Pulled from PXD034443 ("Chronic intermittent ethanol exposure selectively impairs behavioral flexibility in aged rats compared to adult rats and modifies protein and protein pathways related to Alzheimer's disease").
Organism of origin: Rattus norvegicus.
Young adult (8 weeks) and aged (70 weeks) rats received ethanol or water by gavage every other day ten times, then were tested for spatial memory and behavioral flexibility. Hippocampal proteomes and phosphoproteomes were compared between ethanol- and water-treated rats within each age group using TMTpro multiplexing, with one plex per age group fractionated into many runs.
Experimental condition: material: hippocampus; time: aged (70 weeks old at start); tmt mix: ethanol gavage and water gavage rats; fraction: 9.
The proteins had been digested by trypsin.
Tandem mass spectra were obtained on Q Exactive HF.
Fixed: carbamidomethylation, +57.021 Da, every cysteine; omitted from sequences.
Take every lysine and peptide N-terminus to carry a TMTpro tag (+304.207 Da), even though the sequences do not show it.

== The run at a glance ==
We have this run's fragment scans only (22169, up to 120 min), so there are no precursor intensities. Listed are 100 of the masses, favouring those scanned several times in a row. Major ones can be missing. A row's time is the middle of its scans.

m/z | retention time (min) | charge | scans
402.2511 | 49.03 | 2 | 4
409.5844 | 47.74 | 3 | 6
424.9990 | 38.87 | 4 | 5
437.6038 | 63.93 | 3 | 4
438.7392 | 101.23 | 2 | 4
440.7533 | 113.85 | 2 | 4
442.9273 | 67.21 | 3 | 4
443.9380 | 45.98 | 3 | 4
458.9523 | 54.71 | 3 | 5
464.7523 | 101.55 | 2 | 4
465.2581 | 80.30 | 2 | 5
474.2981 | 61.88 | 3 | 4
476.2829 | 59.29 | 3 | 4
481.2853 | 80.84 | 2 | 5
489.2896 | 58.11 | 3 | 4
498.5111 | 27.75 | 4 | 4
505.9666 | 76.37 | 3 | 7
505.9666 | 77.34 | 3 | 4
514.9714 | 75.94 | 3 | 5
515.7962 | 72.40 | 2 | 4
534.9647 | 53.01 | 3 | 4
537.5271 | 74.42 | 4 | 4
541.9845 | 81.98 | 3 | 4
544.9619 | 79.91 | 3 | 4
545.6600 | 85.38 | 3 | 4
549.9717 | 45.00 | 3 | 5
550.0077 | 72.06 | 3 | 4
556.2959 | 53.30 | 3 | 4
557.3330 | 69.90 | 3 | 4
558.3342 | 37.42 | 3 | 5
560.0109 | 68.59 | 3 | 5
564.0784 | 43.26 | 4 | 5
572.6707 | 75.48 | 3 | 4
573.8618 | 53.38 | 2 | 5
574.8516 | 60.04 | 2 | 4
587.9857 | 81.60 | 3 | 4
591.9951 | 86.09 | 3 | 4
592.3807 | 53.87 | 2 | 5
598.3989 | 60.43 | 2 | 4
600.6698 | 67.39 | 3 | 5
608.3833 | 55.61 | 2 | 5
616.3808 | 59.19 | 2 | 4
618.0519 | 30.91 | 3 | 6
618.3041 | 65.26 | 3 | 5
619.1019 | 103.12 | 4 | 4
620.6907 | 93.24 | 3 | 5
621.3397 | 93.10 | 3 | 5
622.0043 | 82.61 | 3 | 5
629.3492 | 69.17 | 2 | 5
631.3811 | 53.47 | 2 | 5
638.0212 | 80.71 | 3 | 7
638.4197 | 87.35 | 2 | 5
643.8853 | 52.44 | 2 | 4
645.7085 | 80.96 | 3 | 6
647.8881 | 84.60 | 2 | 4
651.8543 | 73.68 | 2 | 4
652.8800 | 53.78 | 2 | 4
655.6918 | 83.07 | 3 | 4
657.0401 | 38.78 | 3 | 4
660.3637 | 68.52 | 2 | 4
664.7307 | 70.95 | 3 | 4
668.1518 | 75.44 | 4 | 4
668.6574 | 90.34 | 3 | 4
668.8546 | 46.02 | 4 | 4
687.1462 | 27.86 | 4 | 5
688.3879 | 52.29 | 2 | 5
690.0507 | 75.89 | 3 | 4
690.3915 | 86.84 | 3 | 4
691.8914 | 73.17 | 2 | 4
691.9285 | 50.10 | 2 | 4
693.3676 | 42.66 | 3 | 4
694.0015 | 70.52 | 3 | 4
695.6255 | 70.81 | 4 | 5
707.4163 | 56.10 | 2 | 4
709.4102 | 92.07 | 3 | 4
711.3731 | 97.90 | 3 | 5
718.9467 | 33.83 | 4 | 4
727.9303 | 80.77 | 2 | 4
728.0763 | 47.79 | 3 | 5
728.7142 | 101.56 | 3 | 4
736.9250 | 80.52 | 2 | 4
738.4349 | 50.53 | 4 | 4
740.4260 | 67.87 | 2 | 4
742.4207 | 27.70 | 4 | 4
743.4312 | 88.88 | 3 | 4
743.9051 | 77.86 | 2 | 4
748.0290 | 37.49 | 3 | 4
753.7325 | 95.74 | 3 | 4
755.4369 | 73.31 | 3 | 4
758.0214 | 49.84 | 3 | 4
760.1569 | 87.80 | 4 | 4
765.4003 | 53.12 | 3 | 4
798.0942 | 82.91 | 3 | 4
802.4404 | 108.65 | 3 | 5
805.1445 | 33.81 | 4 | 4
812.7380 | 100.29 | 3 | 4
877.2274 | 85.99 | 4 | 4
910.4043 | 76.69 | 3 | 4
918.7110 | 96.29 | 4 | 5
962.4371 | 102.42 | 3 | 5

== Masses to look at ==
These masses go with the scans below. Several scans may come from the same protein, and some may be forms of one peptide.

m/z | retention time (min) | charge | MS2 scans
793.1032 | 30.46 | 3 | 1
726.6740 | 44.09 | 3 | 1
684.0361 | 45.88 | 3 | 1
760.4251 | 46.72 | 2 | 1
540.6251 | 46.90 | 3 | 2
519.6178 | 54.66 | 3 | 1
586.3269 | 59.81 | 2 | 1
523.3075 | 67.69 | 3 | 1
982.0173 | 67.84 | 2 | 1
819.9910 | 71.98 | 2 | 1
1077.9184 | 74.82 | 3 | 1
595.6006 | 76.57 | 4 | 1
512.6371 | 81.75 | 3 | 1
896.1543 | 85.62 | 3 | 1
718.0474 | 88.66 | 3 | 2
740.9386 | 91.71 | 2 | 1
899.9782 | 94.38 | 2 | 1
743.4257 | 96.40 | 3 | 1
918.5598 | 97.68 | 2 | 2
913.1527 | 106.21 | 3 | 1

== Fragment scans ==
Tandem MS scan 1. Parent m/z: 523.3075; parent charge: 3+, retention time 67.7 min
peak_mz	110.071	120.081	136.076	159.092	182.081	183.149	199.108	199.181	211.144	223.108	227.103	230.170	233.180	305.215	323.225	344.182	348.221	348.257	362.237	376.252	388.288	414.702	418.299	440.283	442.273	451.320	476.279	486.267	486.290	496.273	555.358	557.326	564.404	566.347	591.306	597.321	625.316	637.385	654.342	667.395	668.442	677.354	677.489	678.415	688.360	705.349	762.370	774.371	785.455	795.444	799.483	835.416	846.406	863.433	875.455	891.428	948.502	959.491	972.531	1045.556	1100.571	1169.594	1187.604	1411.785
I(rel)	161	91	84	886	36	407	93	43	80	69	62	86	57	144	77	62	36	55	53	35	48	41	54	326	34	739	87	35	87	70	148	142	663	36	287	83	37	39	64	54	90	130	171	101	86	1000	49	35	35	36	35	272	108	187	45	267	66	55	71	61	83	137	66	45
Fragment matches:
- immonium W, 159.092
- intact tag, 305.215
- b1, 362.237
- y1, 451.320
- b2, 476.279
- y2, 564.404
- b3, 591.306
- a4, 677.354
- y3, 677.489
- b4, 705.349
- a5, 863.433
- b5, 891.428
- b7-NH3, 1100.571
Proposed sequence: GNDNWLIK [99%]

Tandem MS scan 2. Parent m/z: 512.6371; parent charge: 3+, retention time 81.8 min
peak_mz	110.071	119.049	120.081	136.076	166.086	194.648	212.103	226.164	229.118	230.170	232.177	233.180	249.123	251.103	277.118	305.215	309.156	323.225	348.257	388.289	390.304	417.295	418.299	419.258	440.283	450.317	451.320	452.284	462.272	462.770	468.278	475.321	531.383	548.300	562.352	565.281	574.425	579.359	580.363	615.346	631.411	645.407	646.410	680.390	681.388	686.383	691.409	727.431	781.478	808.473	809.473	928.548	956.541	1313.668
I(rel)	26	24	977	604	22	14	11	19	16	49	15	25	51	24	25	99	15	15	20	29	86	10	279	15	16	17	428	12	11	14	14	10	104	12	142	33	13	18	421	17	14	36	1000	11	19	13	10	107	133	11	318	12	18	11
Fragment matches:
- immonium F, 120.081
- immonium Y, 136.076
- y1++, 226.164
- int(ID), 229.118
- int(FE-CO), 249.123
- int(FE), 277.118
- intact tag, 305.215
- a1, 390.304
- b1, 418.299
- y1, 451.320
- b2, 531.383
- y2-H2O, 562.352
- y2, 580.363
- b3, 646.410
- y3, 727.431
- a4, 781.478
- b4, 809.473
- a5, 928.548
- b5, 956.541
Proposed sequence: IIDYFEK [50%] / LIDYFEK [50%]

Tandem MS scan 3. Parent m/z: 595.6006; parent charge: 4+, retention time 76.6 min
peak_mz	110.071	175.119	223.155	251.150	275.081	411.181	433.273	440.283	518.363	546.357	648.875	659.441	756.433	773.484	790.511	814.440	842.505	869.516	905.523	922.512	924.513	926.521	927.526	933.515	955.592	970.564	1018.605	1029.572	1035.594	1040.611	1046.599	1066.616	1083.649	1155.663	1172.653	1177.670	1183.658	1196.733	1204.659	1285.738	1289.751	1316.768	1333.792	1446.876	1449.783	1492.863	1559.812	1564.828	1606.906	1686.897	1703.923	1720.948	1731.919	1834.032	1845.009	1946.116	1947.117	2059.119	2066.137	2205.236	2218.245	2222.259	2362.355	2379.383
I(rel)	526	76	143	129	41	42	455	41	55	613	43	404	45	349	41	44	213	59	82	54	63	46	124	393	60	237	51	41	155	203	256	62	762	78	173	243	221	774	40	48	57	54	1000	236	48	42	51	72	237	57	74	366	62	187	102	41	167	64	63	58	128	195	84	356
Fragment matches: no ion series assigned
Proposed sequence: unassigned

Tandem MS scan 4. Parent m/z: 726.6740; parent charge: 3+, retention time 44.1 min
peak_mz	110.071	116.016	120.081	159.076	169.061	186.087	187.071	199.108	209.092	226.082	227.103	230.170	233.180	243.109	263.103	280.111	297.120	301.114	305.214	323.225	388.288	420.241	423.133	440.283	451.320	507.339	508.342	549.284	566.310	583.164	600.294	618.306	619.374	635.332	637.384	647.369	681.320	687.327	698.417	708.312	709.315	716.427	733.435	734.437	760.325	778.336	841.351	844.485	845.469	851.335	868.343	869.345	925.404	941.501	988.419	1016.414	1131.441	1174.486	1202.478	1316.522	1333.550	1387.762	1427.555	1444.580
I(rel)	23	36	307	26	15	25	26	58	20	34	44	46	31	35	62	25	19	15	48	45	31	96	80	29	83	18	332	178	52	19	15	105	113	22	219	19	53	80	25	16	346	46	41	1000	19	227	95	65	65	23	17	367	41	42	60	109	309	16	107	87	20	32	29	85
Fragment matches:
- immonium F, 120.081
- int(DA-CO), 159.076
- int(AN), 186.087
- int(DA), 187.071
- int(PE-CO), 199.108
- int(PE-H2O), 209.092
- int(PE), 227.103
- int(NQ), 243.109
- int(FD), 263.103
- int(DAN), 301.114
- intact tag, 305.214
- b1, 420.241
- int(CFD), 423.133
- y1, 451.320
- y2, 508.342
- b2, 549.284
- int(CCFD), 583.164
- y3-H2O, 619.374
- y3, 637.384
- a3, 681.320
- b3, 709.315
- y4-H2O, 716.427
- y4, 734.437
- a4, 841.351
- y5-H2O, 844.485
- y5-NH3, 845.469
- b4-H2O, 851.335
- b4, 869.345
- a5, 988.419
- b5, 1016.414
- b6, 1131.441
- a7, 1174.486
- b7, 1202.478
- b8, 1316.522
- b9-NH3, 1427.555
- b9, 1444.580
Proposed sequence: DECCFDANQPEGK [99%]

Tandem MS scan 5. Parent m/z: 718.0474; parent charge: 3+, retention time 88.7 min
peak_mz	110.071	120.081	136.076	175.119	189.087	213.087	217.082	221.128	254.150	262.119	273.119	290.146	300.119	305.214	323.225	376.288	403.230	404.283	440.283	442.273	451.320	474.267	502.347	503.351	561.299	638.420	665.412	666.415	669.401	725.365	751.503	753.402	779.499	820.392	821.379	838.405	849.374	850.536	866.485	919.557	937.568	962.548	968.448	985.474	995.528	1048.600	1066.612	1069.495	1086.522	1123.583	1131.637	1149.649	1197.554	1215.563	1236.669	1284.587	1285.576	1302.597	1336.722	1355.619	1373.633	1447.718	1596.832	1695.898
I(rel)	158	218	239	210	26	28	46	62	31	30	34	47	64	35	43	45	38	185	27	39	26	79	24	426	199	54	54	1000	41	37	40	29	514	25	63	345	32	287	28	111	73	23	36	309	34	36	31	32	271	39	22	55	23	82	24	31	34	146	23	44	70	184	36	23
Fragment matches:
- immonium F, 120.081
- immonium Y, 136.076
- y1, 175.119
- int(SE-CO), 189.087
- int(SE), 217.082
- int(FN), 262.119
- y2-NH3, 273.119
- y2, 290.146
- intact tag, 305.214
- a1, 376.288
- y3, 403.230
- b1, 404.283
- y4, 474.267
- b2, 503.351
- y5, 561.299
- a3, 638.420
- b3, 666.415
- a4, 751.503
- b4, 779.499
- y7-H2O, 820.392
- y7-NH3, 821.379
- y7, 838.405
- b5, 850.536
- b6-H2O, 919.557
- b6, 937.568
- y8-NH3, 968.448
- y8, 985.474
- b7-H2O, 1048.600
- b7, 1066.612
- y9-NH3, 1069.495
- y9, 1086.522
- b8-H2O, 1149.649
- y10-H2O, 1197.554
- y10, 1215.563
- y11-H2O, 1284.587
- y11-NH3, 1285.576
- y11, 1302.597
- y12-H2O, 1355.619
- y12, 1373.633
Proposed sequence: VVYLASETFNYSAIDR [99%]

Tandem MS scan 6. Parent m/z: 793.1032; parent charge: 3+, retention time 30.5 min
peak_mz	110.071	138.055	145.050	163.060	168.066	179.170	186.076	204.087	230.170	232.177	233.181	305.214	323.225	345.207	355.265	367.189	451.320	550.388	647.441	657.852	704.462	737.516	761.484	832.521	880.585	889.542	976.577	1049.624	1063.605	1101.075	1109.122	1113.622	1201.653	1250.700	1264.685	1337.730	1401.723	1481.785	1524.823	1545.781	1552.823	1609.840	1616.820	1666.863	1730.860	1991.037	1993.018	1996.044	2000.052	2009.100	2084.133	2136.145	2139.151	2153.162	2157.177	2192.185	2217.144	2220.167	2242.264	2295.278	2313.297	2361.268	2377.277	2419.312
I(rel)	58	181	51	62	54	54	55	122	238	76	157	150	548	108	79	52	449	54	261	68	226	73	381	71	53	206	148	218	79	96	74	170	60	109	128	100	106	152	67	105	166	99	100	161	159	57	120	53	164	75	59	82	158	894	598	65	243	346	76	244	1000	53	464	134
Fragment matches:
- intact tag, 305.214
- y1, 451.320
- y2, 550.388
- y3, 647.441
- b6++, 657.852
- y4, 704.462
- b1, 737.516
- y5, 761.484
- y6, 832.521
- y7, 889.542
- y8, 976.577
- b4-CH4SO, 1049.624
- y9, 1063.605
- b4, 1113.622
- b6-CH4SO, 1250.700
- y11, 1264.685
- b7-CH4SO, 1337.730
- b7, 1401.723
- b9-CH4SO, 1481.785
- b9, 1545.781
- b10-CH4SO, 1552.823
- b11-CH4SO, 1609.840
- b10, 1616.820
- b12-CH4SO, 1666.863
- b12, 1730.860
Proposed sequence: KM(+15.99)NDSNSSGAGGPVK [99%]

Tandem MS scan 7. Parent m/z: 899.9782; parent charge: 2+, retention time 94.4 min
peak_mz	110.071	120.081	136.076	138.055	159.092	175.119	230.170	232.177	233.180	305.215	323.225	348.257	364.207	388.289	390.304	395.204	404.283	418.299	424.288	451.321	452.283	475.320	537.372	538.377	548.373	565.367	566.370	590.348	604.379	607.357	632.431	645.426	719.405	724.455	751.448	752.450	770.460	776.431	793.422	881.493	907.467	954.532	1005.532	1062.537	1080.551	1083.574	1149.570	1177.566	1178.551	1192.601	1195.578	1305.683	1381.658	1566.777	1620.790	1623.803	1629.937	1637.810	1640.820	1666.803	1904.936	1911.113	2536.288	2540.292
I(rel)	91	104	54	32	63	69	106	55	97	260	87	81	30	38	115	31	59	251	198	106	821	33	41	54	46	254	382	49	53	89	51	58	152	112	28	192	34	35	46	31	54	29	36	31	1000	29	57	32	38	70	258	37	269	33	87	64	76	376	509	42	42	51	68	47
Fragment matches:
- immonium Y, 136.076
- immonium W, 159.092
- y1, 175.119
- intact tag, 305.215
- a1, 390.304
- y3, 395.204
- b1, 418.299
- b2, 604.379
- y5, 607.357
- b3, 719.405
- b4, 776.431
- y7, 793.422
- b5, 907.467
- y10-H2O, 1062.537
- y10, 1080.551
- y11-H2O, 1177.566
- y11-NH3, 1178.551
- b8, 1192.601
- y11, 1195.578
- b9, 1305.683
- y12, 1381.658
Proposed sequence: IWN(+0.98)GMVGELVYGR [99%]

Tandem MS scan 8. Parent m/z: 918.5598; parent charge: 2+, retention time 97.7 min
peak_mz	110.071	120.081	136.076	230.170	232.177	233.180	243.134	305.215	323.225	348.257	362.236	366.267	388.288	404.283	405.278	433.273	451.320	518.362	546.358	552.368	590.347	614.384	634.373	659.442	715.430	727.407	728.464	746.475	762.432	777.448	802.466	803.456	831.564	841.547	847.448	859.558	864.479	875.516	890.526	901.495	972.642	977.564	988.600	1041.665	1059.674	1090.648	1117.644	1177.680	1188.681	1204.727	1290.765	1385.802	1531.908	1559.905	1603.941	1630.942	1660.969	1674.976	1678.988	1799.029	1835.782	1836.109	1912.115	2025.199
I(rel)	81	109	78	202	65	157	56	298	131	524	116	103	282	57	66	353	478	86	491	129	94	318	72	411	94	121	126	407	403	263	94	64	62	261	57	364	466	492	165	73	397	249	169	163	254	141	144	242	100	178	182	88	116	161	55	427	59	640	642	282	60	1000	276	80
Fragment matches:
- immonium Y, 136.076
- intact tag, 305.215
- b1, 362.236
- a2, 405.278
- b2, 433.273
- y1, 451.320
- a3, 518.362
- b3, 546.358
- y2, 614.384
- b4, 659.442
- b5-H2O, 728.464
- b5, 746.475
- y3, 777.448
- a6, 831.564
- b6-H2O, 841.547
- y4-NH3, 847.448
- b6, 859.558
- y4, 864.479
- b7, 972.642
- y5, 977.564
- b8-H2O, 1041.665
- b8, 1059.674
- y6, 1090.648
- y7, 1177.680
- b9-H2O, 1204.727
- y8, 1290.765
- b10, 1385.802
- p, 1836.109
Proposed sequence: GAILSLLSYYK [99%]

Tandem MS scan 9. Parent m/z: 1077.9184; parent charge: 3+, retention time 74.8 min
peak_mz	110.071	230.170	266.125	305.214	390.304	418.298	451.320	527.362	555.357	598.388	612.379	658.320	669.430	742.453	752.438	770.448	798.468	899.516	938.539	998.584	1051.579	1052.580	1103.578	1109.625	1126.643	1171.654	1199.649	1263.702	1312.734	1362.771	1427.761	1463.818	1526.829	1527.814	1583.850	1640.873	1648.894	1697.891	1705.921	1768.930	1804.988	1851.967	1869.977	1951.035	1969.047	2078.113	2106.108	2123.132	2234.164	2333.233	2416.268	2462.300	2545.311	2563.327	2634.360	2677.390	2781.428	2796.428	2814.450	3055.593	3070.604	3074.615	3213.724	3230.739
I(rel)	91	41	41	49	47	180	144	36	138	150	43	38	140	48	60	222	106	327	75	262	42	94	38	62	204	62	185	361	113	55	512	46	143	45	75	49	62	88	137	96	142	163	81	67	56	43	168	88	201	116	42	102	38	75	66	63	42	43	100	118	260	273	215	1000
Fragment matches:
- immonium H, 110.071
- int(HQ), 266.125
- intact tag, 305.214
- a1, 390.304
- b1, 418.298
- y1, 451.320
- a2, 527.362
- b2, 555.357
- y2, 598.388
- b3, 612.379
- int(PANFLD), 658.320
- y3, 669.430
- a5, 742.453
- b5-H2O, 752.438
- b5, 770.448
- y4, 798.468
- y5, 899.516
- b7, 938.539
- y6, 998.584
- b8, 1052.580
- y7-NH3, 1109.625
- y7, 1126.643
- a9, 1171.654
- b9, 1199.649
- y8, 1263.702
- b10, 1312.734
- y9, 1362.771
- b11, 1427.761
- y10, 1463.818
- b12, 1526.829
- b13, 1583.850
- b14, 1640.873
- y13, 1648.894
- b15, 1697.891
- y14, 1705.921
- b16, 1768.930
- y15, 1804.988
- b17-H2O, 1851.967
- b17, 1869.977
- b18-H2O, 1951.035
- b18, 1969.047
- a19, 2078.113
- b19, 2106.108
- b20, 2234.164
- b21, 2333.233
- b22-H2O, 2416.268
- y21, 2462.300
- b23-H2O, 2545.311
- b23, 2563.327
- b24, 2634.360
- y24, 2677.390
- b25, 2781.428
- y25-H2O, 2796.428
- y25, 2814.450
Proposed sequence: LHGGTPANFLDVGGGATVHQVTEAFK [99%]

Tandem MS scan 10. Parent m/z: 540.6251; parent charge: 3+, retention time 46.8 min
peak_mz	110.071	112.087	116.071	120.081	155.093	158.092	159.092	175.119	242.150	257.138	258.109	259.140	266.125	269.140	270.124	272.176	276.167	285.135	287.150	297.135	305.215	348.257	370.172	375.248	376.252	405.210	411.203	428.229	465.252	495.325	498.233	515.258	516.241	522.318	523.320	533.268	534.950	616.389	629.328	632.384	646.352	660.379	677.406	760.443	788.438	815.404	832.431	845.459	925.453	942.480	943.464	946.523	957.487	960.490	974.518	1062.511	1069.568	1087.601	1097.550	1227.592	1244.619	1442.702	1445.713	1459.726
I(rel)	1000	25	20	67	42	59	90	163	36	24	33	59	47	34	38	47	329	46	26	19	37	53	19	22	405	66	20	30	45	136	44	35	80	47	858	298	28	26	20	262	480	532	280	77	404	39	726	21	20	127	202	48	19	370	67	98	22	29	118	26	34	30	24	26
Fragment matches:
- immonium R-NH3, 112.087
- y1-NH3, 158.092
- y1, 175.119
- y2-NH3, 259.140
- y2, 276.167
- intact tag, 305.215
- a1, 348.257
- b1, 376.252
- p-NH3+++, 534.950
- y5-NH3, 629.328
- y5, 646.352
- a6, 946.523
- b6-NH3, 957.487
- b6, 974.518
- y10-NH3, 1227.592
- y10, 1244.619
Proposed sequence: APCRGQQELTR [75%]

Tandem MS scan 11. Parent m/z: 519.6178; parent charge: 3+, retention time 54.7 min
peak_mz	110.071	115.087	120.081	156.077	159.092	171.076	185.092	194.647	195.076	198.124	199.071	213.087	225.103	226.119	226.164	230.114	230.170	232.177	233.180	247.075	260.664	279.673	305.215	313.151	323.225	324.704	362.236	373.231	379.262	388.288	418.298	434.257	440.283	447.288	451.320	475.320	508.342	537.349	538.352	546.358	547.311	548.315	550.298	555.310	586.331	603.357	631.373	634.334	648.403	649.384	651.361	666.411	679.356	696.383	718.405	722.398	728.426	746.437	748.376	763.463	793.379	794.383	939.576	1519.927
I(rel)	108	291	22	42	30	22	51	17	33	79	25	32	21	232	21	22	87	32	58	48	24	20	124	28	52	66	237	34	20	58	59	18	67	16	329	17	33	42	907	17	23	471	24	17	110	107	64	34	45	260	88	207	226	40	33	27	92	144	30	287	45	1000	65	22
Fragment matches:
- immonium W, 159.092
- int(DP-CO), 185.092
- int(PQ-CO), 198.124
- int(DP), 213.087
- int(PQ), 226.119
- y1++, 226.164
- int(MD), 247.075
- intact tag, 305.215
- int(PQS), 313.151
- y3-H2O++, 324.704
- b1, 362.236
- y4-H2O++, 373.231
- y1, 451.320
- y2, 538.352
- b2, 548.315
- y3-H2O, 648.403
- y3-NH3, 649.384
- a3, 651.361
- y3, 666.411
- b3, 679.356
- y4-NH3, 746.437
- y4, 763.463
- b4, 794.383
Proposed sequence: GWMDPQSK [99%]

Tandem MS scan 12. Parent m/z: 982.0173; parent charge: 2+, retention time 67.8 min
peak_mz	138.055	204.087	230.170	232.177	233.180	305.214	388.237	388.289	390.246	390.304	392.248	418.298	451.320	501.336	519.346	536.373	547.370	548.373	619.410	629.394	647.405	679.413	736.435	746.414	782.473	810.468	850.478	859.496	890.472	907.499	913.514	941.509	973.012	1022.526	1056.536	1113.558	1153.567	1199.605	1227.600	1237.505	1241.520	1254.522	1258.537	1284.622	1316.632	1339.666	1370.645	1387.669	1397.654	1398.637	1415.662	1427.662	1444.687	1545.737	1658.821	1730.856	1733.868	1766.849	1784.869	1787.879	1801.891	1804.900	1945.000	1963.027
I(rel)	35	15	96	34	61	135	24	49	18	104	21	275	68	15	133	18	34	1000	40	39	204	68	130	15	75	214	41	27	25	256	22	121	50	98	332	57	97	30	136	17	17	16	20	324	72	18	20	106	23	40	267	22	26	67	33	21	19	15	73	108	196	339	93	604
Fragment matches:
- intact tag, 305.214
- a1, 390.304
- b1, 418.298
- y1, 451.320
- b2-H2O, 501.336
- b2, 519.346
- y2, 548.373
- a3, 619.410
- b3-H2O, 629.394
- b3, 647.405
- y3, 679.413
- y4, 736.435
- a4, 782.473
- b4, 810.468
- y5, 850.478
- y6-NH3, 890.472
- y6, 907.499
- a5, 913.514
- b5, 941.509
- p-H2O++, 973.012
- y7, 1022.526
- b6, 1056.536
- b7, 1113.558
- y8, 1153.567
- a8, 1199.605
- b8, 1227.600
- b9, 1284.622
- y9, 1316.632
- a10, 1387.669
- b10-H2O, 1397.654
- b10-NH3, 1398.637
- b10, 1415.662
- y10-NH3, 1427.662
- y10, 1444.687
- y11, 1545.737
- p, 1963.027
Proposed sequence: LTQYMDGNGMPK [99%]

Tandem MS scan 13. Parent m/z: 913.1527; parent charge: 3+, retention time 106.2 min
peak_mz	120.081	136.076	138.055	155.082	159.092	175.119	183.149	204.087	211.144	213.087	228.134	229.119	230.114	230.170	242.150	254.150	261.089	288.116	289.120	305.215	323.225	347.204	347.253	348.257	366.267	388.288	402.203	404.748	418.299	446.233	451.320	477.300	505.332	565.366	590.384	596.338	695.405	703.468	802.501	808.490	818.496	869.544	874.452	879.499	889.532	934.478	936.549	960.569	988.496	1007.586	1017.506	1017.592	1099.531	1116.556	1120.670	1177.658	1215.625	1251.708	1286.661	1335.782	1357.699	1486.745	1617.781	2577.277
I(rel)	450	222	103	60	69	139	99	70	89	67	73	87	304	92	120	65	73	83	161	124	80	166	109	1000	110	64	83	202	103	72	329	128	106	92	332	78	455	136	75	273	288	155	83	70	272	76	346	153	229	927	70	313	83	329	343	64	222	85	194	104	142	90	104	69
Fragment matches:
- immonium F, 120.081
- immonium W, 159.092
- y1, 175.119
- int(VQ), 228.134
- int(LQ), 242.150
- int(ME), 261.089
- intact tag, 305.215
- y3, 347.204
- b3, 596.338
- b4, 695.405
- b5, 808.490
- y7, 874.452
- b6, 936.549
- y8, 988.496
- b7, 1007.586
- y9-NH3, 1099.531
- y9, 1116.556
- b8, 1120.670
- y10, 1215.625
- b9, 1251.708
- y11, 1286.661
- y12, 1357.699
- y13, 1486.745
- y14, 1617.781
Proposed sequence: GFSVLQAIMEAAVQNNWQVTAR [99%]

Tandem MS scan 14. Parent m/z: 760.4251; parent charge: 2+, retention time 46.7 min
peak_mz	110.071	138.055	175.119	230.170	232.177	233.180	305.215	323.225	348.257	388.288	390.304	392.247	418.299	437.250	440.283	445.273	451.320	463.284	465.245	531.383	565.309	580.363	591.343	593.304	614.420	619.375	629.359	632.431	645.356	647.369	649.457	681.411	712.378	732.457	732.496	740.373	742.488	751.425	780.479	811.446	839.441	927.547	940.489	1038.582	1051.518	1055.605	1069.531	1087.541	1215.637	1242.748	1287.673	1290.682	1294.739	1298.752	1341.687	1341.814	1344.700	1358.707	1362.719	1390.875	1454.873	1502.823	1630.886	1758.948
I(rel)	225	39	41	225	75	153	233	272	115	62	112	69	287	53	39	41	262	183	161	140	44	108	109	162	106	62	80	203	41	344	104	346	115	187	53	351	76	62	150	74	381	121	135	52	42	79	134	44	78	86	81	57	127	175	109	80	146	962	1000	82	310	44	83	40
Fragment matches:
- intact tag, 305.215
- a1, 437.250
- y1, 451.320
- b1, 465.245
- a2, 565.309
- y2, 580.363
- b2, 593.304
- y3, 681.411
- a3, 712.378
- b3, 740.373
- p-H2O++, 751.425
- y4, 780.479
- a4, 811.446
- b4, 839.441
- y5, 927.547
- b5, 940.489
- y6-NH3, 1038.582
- b6-H2O, 1051.518
- y6, 1055.605
- b6, 1069.531
Proposed sequence: CQFVTEK [99%]

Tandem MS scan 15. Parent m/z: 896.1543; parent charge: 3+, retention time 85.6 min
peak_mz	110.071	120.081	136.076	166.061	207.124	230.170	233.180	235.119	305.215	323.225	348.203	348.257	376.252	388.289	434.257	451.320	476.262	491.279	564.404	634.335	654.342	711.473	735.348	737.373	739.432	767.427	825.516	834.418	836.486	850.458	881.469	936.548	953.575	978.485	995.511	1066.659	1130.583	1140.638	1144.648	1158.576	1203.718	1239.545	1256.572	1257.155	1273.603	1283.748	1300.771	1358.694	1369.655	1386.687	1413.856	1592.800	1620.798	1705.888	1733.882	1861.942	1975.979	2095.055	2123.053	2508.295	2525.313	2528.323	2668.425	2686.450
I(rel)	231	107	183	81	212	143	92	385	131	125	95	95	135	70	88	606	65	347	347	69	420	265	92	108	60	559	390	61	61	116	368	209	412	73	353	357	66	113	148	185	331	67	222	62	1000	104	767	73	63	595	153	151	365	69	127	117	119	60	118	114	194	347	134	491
Fragment matches:
- immonium H, 110.071
- immonium F, 120.081
- immonium Y, 136.076
- int(PH-CO), 207.124
- int(PH), 235.119
- intact tag, 305.215
- int(LPH), 348.203
- a1, 348.257
- b1, 376.252
- y1, 451.320
- int(PHLQ), 476.262
- b2, 491.279
- y2, 564.404
- b3, 654.342
- y3, 711.473
- int(PHLQNF), 737.373
- a4, 739.432
- b4, 767.427
- y4, 825.516
- b5, 881.469
- y5-NH3, 936.548
- y5, 953.575
- b6-NH3, 978.485
- b6, 995.511
- y6, 1066.659
- a7, 1130.583
- b7, 1158.576
- y7, 1203.718
- b8-NH3, 1256.572
- b8, 1273.603
- y8-NH3, 1283.748
- y8, 1300.771
- a9, 1358.694
- b9-NH3, 1369.655
- b9, 1386.687
- y9, 1413.856
- a11, 1592.800
- b11, 1620.798
- a12, 1705.888
- b12, 1733.882
- b13, 1861.942
- b14, 1975.979
- a15, 2095.055
- b15, 2123.053
- p, 2686.450
Proposed sequence: ADYLNNYDLPHLQNFIK [99%]

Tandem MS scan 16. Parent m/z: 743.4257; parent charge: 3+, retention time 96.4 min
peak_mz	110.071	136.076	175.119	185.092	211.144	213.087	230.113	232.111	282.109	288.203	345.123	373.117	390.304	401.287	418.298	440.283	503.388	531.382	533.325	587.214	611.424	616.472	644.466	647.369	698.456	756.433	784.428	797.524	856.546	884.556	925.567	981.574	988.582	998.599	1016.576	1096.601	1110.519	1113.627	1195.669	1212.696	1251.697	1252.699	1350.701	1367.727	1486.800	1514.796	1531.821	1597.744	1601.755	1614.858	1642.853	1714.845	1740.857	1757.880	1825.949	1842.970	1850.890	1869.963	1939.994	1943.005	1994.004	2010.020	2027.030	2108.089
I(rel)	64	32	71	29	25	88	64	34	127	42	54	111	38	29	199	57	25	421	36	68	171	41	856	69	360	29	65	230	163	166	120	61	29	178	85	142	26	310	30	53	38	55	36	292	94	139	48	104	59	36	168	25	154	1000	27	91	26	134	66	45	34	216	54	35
Fragment matches:
- y1, 175.119
- int(SP), 185.092
- int(LP), 211.144
- int(PD), 213.087
- y2, 288.203
- int(PDC), 373.117
- a1, 390.304
- y3, 401.287
- b1, 418.298
- a2, 503.388
- b2, 531.382
- int(PDCVD), 587.214
- y5, 611.424
- a3, 616.472
- b3, 644.466
- y6, 698.456
- y7, 797.524
- b5, 856.546
- y8, 884.556
- y9-NH3, 981.574
- a6, 988.582
- y9, 998.599
- b6, 1016.576
- y10-NH3, 1096.601
- y10, 1113.627
- y11-NH3, 1195.669
- y11, 1212.696
Proposed sequence: LILPDCVDNSVSPIILR [99%]

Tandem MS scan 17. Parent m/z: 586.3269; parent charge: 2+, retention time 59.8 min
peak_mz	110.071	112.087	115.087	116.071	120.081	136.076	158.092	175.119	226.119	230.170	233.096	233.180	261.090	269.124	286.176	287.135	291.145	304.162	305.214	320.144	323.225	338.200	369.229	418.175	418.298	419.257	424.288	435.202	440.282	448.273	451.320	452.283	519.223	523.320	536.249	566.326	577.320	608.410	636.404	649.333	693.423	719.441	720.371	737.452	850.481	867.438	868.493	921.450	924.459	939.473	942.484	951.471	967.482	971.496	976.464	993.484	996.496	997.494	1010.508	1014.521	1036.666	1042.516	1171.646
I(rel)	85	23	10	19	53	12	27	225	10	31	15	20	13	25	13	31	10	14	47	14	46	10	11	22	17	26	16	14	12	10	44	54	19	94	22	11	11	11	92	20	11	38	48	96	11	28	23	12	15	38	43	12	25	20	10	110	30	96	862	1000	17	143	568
Fragment matches:
- immonium R-NH3, 112.087
- immonium F, 120.081
- y1-NH3, 158.092
- y1, 175.119
- int(AIT), 286.176
- y2-NH3, 287.135
- y2, 304.162
- intact tag, 305.214
- y3-NH3, 418.175
- a1, 424.288
- y3, 435.202
- b1, 452.283
- y4-NH3, 519.223
- b2, 523.320
- y4, 536.249
- p-H2O++, 577.320
- a3, 608.410
- b3, 636.404
- y5, 649.333
- b4-H2O, 719.441
- y6, 720.371
- b4, 737.452
- b5-H2O, 850.481
- b5, 868.493
- p, 1171.646
Proposed sequence: FAITMER [99%]

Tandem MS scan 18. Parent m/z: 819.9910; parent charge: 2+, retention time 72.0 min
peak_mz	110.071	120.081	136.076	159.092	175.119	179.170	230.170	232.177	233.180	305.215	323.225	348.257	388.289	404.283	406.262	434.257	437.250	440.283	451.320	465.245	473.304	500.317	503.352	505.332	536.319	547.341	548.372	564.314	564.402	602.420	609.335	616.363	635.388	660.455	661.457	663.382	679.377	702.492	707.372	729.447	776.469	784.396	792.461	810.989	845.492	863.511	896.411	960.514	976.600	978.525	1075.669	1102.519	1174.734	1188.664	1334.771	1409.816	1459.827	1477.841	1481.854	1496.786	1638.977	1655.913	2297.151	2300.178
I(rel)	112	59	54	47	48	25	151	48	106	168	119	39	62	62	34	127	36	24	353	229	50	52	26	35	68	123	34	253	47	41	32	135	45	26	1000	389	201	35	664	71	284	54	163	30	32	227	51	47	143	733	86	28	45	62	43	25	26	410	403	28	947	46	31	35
Fragment matches:
- intact tag, 305.215
- a1, 437.250
- y1, 451.320
- b1, 465.245
- a2, 536.319
- b2, 564.314
- y2, 564.402
- a3, 635.388
- y3, 661.457
- b3, 663.382
- b4, 776.469
- p-H2O++, 810.989
- b5-H2O, 845.492
- b6-H2O, 960.514
- y6, 976.600
- b6, 978.525
- y7, 1075.669
- y8, 1174.734
- b8, 1188.664
- p, 1638.977
Proposed sequence: CVVLSDPLK [99%]

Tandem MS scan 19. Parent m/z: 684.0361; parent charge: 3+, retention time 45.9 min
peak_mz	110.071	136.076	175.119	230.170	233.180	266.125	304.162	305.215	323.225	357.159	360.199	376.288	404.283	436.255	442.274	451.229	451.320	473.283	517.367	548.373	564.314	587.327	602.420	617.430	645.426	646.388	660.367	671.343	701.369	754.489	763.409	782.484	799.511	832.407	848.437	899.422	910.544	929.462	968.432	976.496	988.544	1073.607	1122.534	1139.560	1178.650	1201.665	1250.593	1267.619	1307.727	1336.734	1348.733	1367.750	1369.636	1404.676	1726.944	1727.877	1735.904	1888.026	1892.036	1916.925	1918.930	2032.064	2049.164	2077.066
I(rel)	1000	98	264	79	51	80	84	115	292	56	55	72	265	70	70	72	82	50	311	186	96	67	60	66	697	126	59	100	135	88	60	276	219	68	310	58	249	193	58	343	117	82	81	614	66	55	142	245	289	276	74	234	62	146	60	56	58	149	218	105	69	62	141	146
Fragment matches:
- immonium H, 110.071
- immonium Y, 136.076
- y1, 175.119
- int(QH), 266.125
- intact tag, 305.215
- y3, 360.199
- a1, 376.288
- b1, 404.283
- y4, 473.283
- b2, 517.367
- y5, 587.327
- a3, 617.430
- b3, 645.426
- y6, 701.369
- a4, 754.489
- b4, 782.484
- y7, 848.437
- b5, 910.544
- y8, 976.496
- b6, 1073.607
- y9-NH3, 1122.534
- y9, 1139.560
- b7, 1201.665
- y10-NH3, 1250.593
- y10, 1267.619
- b8, 1348.733
- y11, 1404.676
Proposed sequence: VIQHQYQFNNLGQR via the M+1 peak [99%]

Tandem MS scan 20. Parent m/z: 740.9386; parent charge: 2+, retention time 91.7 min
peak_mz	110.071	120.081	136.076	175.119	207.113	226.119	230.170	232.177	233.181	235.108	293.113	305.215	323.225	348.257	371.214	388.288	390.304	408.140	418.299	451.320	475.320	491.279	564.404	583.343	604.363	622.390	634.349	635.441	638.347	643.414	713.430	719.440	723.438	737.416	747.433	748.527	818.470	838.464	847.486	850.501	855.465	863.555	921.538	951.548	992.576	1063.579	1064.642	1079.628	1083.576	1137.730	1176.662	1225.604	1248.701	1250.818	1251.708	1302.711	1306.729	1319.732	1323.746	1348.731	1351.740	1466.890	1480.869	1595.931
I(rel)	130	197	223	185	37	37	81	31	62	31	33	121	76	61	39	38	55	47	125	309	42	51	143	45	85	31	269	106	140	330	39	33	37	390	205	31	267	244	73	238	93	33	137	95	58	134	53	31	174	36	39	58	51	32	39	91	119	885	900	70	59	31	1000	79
Fragment matches:
- immonium F, 120.081
- y1, 175.119
- intact tag, 305.215
- y6-NH3++, 371.214
- a1, 390.304
- b1, 418.299
- b2, 475.320
- b3, 622.390
- y5, 643.414
- b4, 723.438
- b5, 838.464
- b6, 951.548
- y9, 1063.579
- p, 1480.869
Proposed sequence: LGFTDILLER [99%]

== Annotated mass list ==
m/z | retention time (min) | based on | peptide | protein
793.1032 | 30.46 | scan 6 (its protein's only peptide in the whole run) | KM(+15.99)NDSNSSGAGGPVK | Rab8b (rests on one peptide)
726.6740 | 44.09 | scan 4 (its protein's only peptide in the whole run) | DECCFDANQPEGK | Adam10 (rests on one peptide)
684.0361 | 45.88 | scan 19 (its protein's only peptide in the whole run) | VIQHQYQFNNLGQR via the M+1 peak | Itgam (rests on one peptide)
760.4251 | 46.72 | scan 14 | CQFVTEK | Aldoc
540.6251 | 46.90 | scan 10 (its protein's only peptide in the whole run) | APCRGQQELTR (uncertain) | Pop1, if the peptide is right (rests on one peptide)
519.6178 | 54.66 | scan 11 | GWMDPQSK | P2rx7
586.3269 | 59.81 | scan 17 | FAITMER | Sucla2
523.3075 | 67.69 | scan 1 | GNDNWLIK | Pi4k2a
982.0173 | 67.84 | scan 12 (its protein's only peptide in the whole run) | LTQYMDGNGMPK | Camk2d (rests on one peptide)
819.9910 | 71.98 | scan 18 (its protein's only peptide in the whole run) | CVVLSDPLK | Trappc10 (rests on one peptide)
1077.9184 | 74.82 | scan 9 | LHGGTPANFLDVGGGATVHQVTEAFK | Sucla2
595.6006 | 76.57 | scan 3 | no label | -
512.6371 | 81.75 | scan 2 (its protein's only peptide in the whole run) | IIDYFEK (I or L uncertain) | Abcc4 (or a close relative) (rests on one peptide)
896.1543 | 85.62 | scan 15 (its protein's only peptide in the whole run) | ADYLNNYDLPHLQNFIK | Enpp4 (rests on one peptide)
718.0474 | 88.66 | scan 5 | VVYLASETFNYSAIDR | Pi4k2a
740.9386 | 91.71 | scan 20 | LGFTDILLER | Gria3
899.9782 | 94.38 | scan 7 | IWN(+0.98)GMVGELVYGR | Gria3
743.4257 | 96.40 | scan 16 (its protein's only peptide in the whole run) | LILPDCVDNSVSPIILR | Itgam (rests on one peptide)
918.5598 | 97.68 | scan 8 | GAILSLLSYYK | Gria3
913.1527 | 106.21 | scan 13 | GFSVLQAIMEAAVQNNWQVTAR | Gria3

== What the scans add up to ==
- Scans 1 and 5: 2 peptides of Phosphatidylinositol 4-kinase type 2-alpha (Pi4k2a, Q99M64). These scans cover residues 212-227 and 309-316 of its 478 residues.
- Scans 7, 8, 13 and 20: 4 peptides of Glutamate receptor 3 (Gria3, P19492). These scans cover residues 141-151, 164-185, 244-253 and 483-495 of its 888 residues.
- Scans 9 and 17: 2 peptides of Succinate--CoA ligase [ADP-forming] subunit beta, mitochondrial (Sucla2, A0A8I6A1U8). These scans cover residues 171-177 and 325-350 of its 451 residues.
- Scans 16 and 19: 2 peptides of Integrin subunit alpha D (Itgam, A0A0G2K4L8). These scans cover residues 717-733 and 950-963 of its 1152 residues.